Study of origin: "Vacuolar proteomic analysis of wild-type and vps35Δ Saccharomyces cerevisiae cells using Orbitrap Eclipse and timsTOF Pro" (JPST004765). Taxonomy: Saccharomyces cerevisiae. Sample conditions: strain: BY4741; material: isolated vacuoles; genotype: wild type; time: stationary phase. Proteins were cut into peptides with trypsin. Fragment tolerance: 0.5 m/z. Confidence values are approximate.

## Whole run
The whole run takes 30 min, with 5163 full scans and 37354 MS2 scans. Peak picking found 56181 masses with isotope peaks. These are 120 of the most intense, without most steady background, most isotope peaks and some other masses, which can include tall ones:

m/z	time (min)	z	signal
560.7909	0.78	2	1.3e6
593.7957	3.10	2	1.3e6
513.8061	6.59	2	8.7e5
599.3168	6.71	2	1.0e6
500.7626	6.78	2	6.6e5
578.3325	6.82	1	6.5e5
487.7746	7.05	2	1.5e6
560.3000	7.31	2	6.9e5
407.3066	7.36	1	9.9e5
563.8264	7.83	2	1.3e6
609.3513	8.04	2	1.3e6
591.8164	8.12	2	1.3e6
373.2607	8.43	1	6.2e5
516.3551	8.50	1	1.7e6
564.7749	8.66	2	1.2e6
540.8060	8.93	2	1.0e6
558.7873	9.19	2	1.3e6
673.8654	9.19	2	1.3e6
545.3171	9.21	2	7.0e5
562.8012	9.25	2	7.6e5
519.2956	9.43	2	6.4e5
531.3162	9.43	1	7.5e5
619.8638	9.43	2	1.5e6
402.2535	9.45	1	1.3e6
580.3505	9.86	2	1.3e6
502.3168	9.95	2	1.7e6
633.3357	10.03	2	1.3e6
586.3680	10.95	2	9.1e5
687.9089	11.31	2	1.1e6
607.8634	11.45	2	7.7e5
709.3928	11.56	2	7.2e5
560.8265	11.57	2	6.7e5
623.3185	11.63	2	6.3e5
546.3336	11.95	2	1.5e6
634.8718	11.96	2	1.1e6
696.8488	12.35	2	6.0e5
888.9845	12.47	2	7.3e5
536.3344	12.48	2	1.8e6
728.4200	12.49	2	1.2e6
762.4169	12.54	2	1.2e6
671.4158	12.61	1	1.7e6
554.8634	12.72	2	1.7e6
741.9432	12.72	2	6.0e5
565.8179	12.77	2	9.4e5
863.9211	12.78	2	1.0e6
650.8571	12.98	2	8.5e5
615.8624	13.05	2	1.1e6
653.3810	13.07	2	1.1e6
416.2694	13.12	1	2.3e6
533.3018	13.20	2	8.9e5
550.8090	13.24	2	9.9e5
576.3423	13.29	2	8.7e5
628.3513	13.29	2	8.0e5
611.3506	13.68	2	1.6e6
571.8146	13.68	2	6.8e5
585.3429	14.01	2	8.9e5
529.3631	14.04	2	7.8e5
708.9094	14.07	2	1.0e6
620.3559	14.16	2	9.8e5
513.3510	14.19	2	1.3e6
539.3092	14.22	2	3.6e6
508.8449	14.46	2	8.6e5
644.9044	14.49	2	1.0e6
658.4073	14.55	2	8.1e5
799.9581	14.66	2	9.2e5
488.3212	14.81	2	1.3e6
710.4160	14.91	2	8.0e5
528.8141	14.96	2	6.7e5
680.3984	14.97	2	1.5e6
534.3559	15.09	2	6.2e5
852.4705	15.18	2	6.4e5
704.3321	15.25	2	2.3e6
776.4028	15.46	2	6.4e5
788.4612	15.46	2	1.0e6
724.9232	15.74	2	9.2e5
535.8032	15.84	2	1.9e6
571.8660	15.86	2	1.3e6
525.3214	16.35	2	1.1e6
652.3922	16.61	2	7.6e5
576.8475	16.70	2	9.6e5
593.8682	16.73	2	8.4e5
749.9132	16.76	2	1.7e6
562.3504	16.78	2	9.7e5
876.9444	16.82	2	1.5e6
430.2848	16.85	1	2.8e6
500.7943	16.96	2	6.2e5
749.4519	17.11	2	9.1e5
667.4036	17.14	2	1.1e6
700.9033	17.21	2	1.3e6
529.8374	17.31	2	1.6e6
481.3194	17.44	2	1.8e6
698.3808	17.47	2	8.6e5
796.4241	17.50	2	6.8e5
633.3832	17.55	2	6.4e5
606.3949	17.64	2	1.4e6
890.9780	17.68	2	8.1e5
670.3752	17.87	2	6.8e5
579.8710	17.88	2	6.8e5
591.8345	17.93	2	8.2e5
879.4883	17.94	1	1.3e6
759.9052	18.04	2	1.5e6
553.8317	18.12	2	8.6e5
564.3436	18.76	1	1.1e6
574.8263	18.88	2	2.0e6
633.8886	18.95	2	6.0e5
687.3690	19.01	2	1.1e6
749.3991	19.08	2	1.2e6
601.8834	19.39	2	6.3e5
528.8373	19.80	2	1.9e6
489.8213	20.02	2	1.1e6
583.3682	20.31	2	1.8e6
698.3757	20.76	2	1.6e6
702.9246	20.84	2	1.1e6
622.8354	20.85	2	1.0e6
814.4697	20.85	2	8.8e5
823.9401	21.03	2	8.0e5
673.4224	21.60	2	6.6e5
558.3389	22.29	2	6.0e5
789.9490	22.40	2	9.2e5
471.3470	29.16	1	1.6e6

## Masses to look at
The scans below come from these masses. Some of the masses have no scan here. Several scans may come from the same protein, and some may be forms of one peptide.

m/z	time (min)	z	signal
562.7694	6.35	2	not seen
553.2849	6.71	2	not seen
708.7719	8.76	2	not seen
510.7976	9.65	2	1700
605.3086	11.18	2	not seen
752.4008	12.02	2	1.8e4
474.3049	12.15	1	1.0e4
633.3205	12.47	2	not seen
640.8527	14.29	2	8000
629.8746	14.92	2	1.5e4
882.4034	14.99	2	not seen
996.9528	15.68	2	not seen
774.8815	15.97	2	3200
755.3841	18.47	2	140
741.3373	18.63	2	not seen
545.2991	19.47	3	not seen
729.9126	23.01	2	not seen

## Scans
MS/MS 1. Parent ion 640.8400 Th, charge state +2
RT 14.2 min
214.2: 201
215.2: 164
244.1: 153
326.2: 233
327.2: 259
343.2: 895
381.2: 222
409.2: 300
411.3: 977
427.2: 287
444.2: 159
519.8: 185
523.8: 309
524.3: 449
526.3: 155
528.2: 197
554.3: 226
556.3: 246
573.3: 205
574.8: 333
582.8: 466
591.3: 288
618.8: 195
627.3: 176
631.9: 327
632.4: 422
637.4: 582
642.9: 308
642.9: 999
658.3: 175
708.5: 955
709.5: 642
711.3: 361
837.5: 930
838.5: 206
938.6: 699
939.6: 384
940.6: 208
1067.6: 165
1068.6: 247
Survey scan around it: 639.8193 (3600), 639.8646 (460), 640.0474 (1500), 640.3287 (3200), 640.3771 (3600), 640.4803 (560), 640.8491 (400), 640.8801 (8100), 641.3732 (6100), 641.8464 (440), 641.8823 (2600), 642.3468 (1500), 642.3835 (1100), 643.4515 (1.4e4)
Assignment: VNETEAILYTK
P(correct): 99%
Protein: Nucleoporin NUP57 (NUP57, P48837)
Explained peaks: 214.2 is b2 | 326.2 is b3-NH3 | 343.2 is b3 | 411.3 is y3 | 427.2 is b4-NH3 | 444.2 is b4 | 524.3 is y4 | 556.3 is b5-NH3 | 573.3 is b5 | 591.3 is y10²⁺ | 627.3 is b6-NH3 | 631.9 is precursor-H2O²⁺ | 637.4 is y5 | 708.5 is y6 | 837.5 is y7 | 838.5 is y7 isotope | 938.6 is y8 | 939.6 is y8 isotope | 1067.6 is y9

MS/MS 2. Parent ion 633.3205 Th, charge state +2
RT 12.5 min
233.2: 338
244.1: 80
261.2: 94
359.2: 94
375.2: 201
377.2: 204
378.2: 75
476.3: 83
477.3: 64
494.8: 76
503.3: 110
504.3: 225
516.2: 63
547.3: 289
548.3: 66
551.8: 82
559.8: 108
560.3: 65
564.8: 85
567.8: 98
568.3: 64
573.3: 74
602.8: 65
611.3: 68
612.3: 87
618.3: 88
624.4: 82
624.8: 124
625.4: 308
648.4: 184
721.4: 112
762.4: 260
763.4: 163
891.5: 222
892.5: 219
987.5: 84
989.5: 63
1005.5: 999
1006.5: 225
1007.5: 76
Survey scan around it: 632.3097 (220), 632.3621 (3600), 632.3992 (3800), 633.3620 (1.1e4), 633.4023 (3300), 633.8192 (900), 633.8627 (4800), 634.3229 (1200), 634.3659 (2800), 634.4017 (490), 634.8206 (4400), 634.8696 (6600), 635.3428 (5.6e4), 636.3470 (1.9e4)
Assignment: FLNENTGIETK
P(correct): 99%
Protein: Endosomal protein P24B (EMP24, P32803)
Explained peaks: 233.2 is a2 | 261.2 is b2 | 359.2 is y3-H2O | 375.2 is b3 | 377.2 is y3 | 378.2 is y3 isotope | 476.3 is a4 | 503.3 is y9²⁺ | 504.3 is b4 | 547.3 is y5 | 548.3 is y5 isotope | 559.8 is y10²⁺ | 618.3 is b5 | 624.4 is precursor-H2O²⁺ | 648.4 is y6 | 762.4 is y7 | 763.4 is y7 isotope | 891.5 is y8 | 987.5 is y9-H2O | 1005.5 is y9 | 1006.5 is y9 isotope

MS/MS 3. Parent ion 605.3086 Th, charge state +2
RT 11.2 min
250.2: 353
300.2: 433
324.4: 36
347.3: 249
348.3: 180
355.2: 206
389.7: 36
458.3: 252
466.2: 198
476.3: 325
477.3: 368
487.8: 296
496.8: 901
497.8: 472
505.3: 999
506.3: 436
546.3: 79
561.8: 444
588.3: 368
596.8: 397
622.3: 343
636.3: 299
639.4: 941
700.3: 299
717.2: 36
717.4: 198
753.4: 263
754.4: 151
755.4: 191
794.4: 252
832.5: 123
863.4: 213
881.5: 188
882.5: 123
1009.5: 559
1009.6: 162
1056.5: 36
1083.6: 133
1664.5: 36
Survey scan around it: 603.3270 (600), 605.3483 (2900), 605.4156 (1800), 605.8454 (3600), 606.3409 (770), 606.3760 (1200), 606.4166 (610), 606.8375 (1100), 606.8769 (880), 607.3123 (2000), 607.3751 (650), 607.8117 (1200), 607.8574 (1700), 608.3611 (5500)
Assignment: SLQQNYESLK
P(correct): 99%
Protein: Factor arrest protein 3 (FAR3, P46671)
Explained peaks: 347.3 is y3 | 458.3 is y4-H2O | 476.3 is y4 | 505.3 is y8²⁺ | 561.8 is y9²⁺ | 639.4 is y5 | 717.4 is b6-NH3 | 753.4 is y6 | 754.4 is y6 isotope | 863.4 is b7 | 881.5 is y7 | 882.5 is y7 isotope | 1009.5 is y8

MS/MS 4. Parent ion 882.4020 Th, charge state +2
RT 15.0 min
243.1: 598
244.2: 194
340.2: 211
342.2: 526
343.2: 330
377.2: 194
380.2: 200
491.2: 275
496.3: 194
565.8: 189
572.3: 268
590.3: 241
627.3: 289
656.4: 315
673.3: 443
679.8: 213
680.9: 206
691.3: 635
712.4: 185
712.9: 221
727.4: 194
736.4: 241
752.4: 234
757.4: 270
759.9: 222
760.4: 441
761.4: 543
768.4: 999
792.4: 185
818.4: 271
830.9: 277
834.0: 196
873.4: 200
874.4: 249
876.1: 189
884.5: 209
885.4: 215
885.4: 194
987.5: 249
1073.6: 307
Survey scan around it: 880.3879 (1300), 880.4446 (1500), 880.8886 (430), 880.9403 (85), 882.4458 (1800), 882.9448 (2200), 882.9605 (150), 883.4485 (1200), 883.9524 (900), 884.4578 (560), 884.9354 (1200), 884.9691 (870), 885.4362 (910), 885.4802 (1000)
Assignment: NQVTM[+15.9949]TSPFM[+15.9949]DAYVK
P(correct): 90%
Protein: Malate synthase 1 (MLS1, P30952)
Explained peaks: 243.1 is b2 | 342.2 is b3 | 572.3 is b5-H2O | 590.3 is b5 | 673.3 is b6-H2O | 691.3 is b6 | 760.4 is b7-H2O | 761.4 is y13²⁺ or b7-NH3 | 873.4 is precursor-H2O²⁺ | 1073.6 is y9

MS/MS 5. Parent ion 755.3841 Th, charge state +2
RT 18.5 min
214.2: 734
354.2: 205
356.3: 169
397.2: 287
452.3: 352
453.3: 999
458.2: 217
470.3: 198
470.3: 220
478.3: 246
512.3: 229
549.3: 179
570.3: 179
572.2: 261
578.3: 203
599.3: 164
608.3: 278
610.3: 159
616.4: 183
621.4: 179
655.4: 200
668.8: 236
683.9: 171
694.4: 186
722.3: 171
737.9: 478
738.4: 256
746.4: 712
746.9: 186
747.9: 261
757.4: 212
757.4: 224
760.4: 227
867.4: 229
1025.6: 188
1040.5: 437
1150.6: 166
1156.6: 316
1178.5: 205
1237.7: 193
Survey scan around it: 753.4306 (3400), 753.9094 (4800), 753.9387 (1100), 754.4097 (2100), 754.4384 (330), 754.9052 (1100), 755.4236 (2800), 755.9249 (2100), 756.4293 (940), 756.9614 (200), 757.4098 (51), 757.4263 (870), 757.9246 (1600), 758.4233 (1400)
Assignment: QILDPATYAFENK
P(correct): 90%
Protein: DnaJ-like chaperone JEM1 (JEM1, P40358)
Explained peaks: 214.2 is a2 | 452.3 is b4-H2O | 453.3 is b4-NH3 | 470.3 is b4 | 549.3 is b5-H2O | 578.3 is y10²⁺ | 608.3 is y5 | 610.3 is a6 | 621.4 is b6-NH3 | 722.3 is b7-NH3 | 746.4 is precursor-H2O²⁺ | 1040.5 is y9

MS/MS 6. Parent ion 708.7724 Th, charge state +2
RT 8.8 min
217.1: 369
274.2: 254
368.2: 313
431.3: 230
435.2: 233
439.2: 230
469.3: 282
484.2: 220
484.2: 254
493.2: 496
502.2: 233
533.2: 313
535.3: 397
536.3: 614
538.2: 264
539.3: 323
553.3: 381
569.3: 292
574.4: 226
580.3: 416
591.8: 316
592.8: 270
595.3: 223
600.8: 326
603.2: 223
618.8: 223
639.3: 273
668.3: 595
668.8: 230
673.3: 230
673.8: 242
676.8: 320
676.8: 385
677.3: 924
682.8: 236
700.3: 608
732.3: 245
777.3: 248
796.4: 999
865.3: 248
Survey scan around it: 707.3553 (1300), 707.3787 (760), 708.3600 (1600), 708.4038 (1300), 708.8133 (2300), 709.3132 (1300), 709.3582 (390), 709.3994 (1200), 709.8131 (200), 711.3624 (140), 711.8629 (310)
Assignment: SEEM[+15.9949]QQDAHYY
P(correct): 99%
Protein: Uncharacterized protein YER121W (YER121W, P40076)
Explained peaks: 217.1 is b2 | 493.2 is b4 | 535.3 is y4-H2O | 536.3 is y8²⁺ | 553.3 is y4 | 600.8 is y9²⁺ | 603.2 is b5-H2O | 668.3 is y5 | 732.3 is b6-NH3 | 796.4 is y6

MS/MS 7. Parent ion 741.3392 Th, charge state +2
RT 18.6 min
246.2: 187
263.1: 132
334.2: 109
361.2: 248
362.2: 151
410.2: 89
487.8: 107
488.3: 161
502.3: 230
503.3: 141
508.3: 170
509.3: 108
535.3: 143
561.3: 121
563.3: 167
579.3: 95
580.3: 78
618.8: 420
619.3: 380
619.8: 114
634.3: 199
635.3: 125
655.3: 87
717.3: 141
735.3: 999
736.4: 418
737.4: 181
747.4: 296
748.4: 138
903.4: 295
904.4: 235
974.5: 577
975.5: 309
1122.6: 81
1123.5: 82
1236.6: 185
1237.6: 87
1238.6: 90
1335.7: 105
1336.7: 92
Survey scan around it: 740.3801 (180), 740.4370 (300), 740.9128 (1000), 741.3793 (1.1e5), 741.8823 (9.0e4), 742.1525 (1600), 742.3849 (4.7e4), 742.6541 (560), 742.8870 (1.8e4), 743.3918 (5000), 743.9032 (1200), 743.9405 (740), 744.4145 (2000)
Assignment: unknown

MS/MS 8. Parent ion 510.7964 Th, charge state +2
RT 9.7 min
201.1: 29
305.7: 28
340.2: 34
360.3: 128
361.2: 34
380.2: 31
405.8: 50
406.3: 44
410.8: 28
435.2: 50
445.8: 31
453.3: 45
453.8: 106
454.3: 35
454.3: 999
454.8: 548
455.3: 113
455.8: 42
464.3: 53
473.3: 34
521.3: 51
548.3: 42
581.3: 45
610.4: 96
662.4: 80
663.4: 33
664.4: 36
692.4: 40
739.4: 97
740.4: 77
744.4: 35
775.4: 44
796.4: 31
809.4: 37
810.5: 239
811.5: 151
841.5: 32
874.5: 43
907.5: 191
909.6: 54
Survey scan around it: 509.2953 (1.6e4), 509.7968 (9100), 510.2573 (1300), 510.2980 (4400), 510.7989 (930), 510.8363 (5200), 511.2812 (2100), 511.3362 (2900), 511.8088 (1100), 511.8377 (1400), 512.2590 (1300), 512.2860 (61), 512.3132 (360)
Assignment: IPAEHLNVK
P(correct): 99%
Protein: Oxysterol-binding protein homolog 4 (KES1, P35844)
Explained peaks: 305.7 is y5²⁺ | 360.3 is y3 | 361.2 is y3 isotope | 405.8 is y7²⁺ | 454.3 is y8²⁺ | 473.3 is y4 | 548.3 is b5 | 610.4 is y5 | 739.4 is y6 | 775.4 is b7 | 810.5 is y7 | 811.5 is y7 isotope | 874.5 is b8 | 907.5 is y8

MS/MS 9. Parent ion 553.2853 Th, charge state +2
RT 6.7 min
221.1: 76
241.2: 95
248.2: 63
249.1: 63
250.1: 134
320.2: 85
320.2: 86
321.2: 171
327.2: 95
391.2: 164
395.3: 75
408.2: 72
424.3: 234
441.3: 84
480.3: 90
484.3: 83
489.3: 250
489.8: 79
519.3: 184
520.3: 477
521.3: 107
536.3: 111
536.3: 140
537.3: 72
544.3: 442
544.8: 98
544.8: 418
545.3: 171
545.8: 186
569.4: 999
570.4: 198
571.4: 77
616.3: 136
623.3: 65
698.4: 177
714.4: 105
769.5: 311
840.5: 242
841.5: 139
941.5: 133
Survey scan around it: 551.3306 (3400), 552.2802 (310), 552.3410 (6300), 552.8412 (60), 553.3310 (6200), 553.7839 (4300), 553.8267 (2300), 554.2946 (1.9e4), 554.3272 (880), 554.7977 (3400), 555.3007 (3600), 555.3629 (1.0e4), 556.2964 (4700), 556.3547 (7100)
Assignment: QHAAEPPVEK
P(correct): 99%
Protein: High mobility group protein 1 (HMO1, Q03973)
Explained peaks: 248.2 is b2-H2O | 249.1 is b2-NH3 | 320.2 is b3-NH3 | 391.2 is b4-NH3 | 408.2 is b4 | 480.3 is b9²⁺ or y9-H2O²⁺ | 489.3 is y9²⁺ | 519.3 is b5-H2O | 520.3 is b5-NH3 | 521.3 is b5-NH3 isotope | 544.3 is precursor-H2O²⁺ | 569.4 is y5 | 570.4 is y5 isotope | 616.3 is b6-H2O | 698.4 is y6 | 714.4 is b7-NH3 | 769.5 is y7 | 840.5 is y8 | 841.5 is y8 isotope | 941.5 is b9-H2O

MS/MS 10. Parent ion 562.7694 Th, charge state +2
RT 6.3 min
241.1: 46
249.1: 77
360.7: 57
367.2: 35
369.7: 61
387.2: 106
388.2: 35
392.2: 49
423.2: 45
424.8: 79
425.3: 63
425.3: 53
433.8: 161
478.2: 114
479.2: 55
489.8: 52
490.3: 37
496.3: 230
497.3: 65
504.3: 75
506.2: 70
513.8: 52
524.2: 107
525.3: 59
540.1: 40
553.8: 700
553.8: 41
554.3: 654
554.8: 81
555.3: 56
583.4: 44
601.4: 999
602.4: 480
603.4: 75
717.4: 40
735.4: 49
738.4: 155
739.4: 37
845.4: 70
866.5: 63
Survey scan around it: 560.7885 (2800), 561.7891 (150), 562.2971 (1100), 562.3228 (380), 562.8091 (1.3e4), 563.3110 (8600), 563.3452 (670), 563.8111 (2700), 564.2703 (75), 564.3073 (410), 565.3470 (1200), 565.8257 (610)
Assignment: EEQHPLESR
P(correct): 99%
Protein: Oxysterol-binding protein homolog 4 (KES1, P35844) (or a close relative)
Explained peaks: 241.1 is b2-H2O | 369.7 is y6²⁺ | 387.2 is b3 | 388.2 is b3 isotope | 433.8 is y7²⁺ | 496.3 is a4 | 504.3 is y4 | 506.2 is b4-H2O | 524.2 is b4 | 553.8 is precursor-H2O²⁺ | 583.4 is y5-H2O | 601.4 is y5 | 602.4 is y5 isotope | 717.4 is b6-NH3 | 738.4 is y6 | 739.4 is y6 isotope | 845.4 is b7-H2O | 866.5 is y7

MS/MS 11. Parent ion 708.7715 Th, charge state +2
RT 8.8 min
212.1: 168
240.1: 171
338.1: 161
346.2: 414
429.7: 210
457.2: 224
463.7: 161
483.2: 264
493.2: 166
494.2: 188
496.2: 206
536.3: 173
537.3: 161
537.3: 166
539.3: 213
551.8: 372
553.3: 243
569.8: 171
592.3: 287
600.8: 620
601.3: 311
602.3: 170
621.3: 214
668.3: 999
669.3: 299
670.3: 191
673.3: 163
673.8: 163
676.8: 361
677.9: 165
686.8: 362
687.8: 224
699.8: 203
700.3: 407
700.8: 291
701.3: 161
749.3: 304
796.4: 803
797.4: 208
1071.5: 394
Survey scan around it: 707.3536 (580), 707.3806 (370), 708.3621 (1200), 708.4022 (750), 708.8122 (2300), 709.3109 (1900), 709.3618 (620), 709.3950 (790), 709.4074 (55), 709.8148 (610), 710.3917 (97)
The same precursor as scan 6 and at about the same time. The peaks in common include that scan's b4, y4, y5, y6 and y9²⁺.
Assignment: SEEM[+15.9949]QQDAHYY
P(correct): 99%
Protein: Uncharacterized protein YER121W (YER121W, P40076)
Explained peaks: 346.2 is b3 | 493.2 is b4 | 536.3 is y8²⁺ or y4-NH3 | 553.3 is y4 | 600.8 is y9²⁺ | 621.3 is b5 | 668.3 is y5 | 669.3 is y5 isotope | 699.8 is precursor-H2O²⁺ | 749.3 is b6 | 796.4 is y6 | 797.4 is y6 isotope | 1071.5 is y8

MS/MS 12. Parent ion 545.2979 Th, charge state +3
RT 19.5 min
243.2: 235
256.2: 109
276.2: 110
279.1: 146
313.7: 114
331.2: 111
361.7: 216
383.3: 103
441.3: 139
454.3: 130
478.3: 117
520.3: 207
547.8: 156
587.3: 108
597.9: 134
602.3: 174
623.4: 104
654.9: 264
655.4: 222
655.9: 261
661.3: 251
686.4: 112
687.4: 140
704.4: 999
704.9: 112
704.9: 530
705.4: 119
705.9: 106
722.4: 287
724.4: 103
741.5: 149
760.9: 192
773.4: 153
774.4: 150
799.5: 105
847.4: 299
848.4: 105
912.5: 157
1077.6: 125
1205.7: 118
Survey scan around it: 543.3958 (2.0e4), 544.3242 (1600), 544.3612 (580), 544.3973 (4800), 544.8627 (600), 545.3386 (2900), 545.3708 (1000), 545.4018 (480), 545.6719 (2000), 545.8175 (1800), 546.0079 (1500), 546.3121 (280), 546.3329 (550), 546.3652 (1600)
Assignment: LLVDVDKEPFFKPS
P(correct): 99%
Protein: Malate synthase 1 (MLS1, P30952)
Explained peaks: 331.2 is y3 | 361.7 is y6²⁺ | 383.3 is b7-H2O²⁺ | 441.3 is b4 | 478.3 is y4 | 547.8 is y9²⁺ | 654.9 is y11²⁺ | 655.4 is b6 | 704.4 is y12²⁺ | 722.4 is y6 | 760.9 is y13²⁺ | 912.5 is b8 | 1077.6 is y9-NH3

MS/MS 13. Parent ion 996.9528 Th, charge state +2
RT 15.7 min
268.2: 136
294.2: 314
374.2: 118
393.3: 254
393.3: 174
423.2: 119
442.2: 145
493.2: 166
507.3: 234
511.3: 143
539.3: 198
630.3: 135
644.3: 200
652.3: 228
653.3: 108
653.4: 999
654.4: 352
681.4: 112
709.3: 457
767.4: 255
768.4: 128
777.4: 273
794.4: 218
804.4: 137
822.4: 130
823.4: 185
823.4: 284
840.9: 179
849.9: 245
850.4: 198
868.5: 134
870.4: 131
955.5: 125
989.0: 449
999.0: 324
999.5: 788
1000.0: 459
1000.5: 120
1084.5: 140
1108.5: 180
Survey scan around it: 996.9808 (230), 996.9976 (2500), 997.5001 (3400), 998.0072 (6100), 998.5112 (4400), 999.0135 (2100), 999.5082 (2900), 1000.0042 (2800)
Assignment: FFQDNGLSESTNPYVM[+15.9949]K
P(correct): 99%
Protein: DnaJ-like chaperone JEM1 (JEM1, P40358)
Explained peaks: 294.2 is y2 | 393.3 is y3 | 423.2 is b3 | 539.3 is y4-NH3 | 652.3 is b5 | 653.4 is y5 | 654.4 is y5 isotope | 681.4 is a6 | 709.3 is b6 | 767.4 is y6 | 768.4 is y6 isotope | 794.4 is a7 | 804.4 is b7-H2O | 822.4 is b7 | 849.9 is y15²⁺ | 868.5 is y7 | 955.5 is y8 | 1084.5 is y9 | 1108.5 is b10-NH3

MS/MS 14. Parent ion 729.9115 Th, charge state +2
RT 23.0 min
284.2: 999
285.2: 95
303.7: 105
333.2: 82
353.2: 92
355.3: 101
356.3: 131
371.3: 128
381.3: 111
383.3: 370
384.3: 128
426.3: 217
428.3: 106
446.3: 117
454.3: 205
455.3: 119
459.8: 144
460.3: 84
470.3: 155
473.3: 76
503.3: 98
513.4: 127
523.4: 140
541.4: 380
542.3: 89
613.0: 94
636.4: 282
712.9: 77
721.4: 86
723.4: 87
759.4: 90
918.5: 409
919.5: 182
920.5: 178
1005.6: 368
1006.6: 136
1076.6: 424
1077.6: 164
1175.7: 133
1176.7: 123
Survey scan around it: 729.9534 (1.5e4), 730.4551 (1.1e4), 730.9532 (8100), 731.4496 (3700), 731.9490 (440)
Assignment: GILVASPFVELEGK
P(correct): 90%
Protein: Oxysterol-binding protein homolog 4 (KES1, P35844)
Explained peaks: 284.2 is b3 | 333.2 is y3 | 355.3 is a4 | 383.3 is b4 | 384.3 is b4 isotope | 426.3 is a5 | 428.3 is y4-H2O | 446.3 is y4 | 454.3 is b5 | 459.8 is y8²⁺ | 503.3 is y9²⁺ | 513.4 is a6 | 523.4 is b6-H2O | 541.4 is b6 | 542.3 is b6 isotope | 918.5 is y8 | 919.5 is y8 isotope | 1005.6 is y9 | 1006.6 is y9 isotope | 1076.6 is y10 | 1077.6 is y10 isotope | 1175.7 is y11 | 1176.7 is y11 isotope

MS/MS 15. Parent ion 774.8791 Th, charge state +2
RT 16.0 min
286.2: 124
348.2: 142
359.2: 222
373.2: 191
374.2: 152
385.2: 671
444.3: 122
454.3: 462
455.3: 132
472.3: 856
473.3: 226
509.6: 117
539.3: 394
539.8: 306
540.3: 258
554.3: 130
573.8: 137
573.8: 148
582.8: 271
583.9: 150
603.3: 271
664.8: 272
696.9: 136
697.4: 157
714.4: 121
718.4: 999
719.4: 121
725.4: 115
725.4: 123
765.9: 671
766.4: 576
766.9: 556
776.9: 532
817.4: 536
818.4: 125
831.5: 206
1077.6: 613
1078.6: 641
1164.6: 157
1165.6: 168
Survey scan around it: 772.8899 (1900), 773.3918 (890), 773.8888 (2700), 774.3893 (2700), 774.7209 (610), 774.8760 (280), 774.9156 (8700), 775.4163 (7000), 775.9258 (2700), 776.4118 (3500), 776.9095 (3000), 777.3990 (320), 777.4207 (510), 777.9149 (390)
Assignment: VGIDSPYVDDEAIR
P(correct): 99%
Protein: Uncharacterized protein YER121W (YER121W, P40076)
Explained peaks: 359.2 is y3 | 385.2 is b4 | 444.3 is a5 | 454.3 is b5-H2O | 455.3 is b5-H2O isotope | 472.3 is b5 | 473.3 is b5 isotope | 539.3 is y9²⁺ | 573.8 is y10-H2O²⁺ | 582.8 is y10²⁺ | 603.3 is y5 | 696.9 is y12²⁺ | 714.4 is b7-H2O | 718.4 is y6 | 719.4 is y6 isotope | 725.4 is y13²⁺ | 765.9 is precursor-H2O²⁺ | 817.4 is y7 | 818.4 is y7 isotope | 831.5 is b8 | 1077.6 is y9 | 1164.6 is y10

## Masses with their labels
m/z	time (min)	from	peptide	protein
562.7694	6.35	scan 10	EEQHPLESR	KES1 (or a close relative)
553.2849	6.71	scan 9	QHAAEPPVEK	HMO1
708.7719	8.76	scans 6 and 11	SEEM[+15.9949]QQDAHYY	YER121W
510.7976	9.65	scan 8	IPAEHLNVK	KES1
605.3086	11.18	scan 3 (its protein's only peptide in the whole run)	SLQQNYESLK	FAR3 (rests on one peptide)
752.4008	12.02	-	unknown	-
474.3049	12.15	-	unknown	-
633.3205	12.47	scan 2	FLNENTGIETK	EMP24
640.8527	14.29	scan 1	VNETEAILYTK	NUP57
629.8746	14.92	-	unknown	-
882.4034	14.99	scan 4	NQVTM[+15.9949]TSPFM[+15.9949]DAYVK	MLS1
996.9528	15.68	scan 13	FFQDNGLSESTNPYVM[+15.9949]K	JEM1
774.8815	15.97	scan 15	VGIDSPYVDDEAIR	YER121W
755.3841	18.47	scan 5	QILDPATYAFENK	JEM1
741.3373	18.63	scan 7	unknown	-
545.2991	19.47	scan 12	LLVDVDKEPFFKPS	MLS1
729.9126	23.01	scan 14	GILVASPFVELEGK	KES1

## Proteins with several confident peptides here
- Scans 4 and 12: 2 peptides of Malate synthase 1 (MLS1, P30952). These scans cover residues 11-24 and 310-324 of its 554 residues.
- Scans 5 and 13: 2 peptides of DnaJ-like chaperone JEM1 (JEM1, P40358). These scans cover residues 278-290 and 471-487 of its 645 residues.
- Scans 6, 11 and 15: 2 peptides of Uncharacterized protein YER121W (YER121W, P40076). These scans cover residues 18-28 and 55-68 of its 114 residues.
- Scans 8, 10 and 14: 3 peptides of Oxysterol-binding protein homolog 4 (KES1, P35844). These scans cover residues 205-218, 295-303 and 306-314 of its 434 residues. 1 of the peptides could also come from a close relative.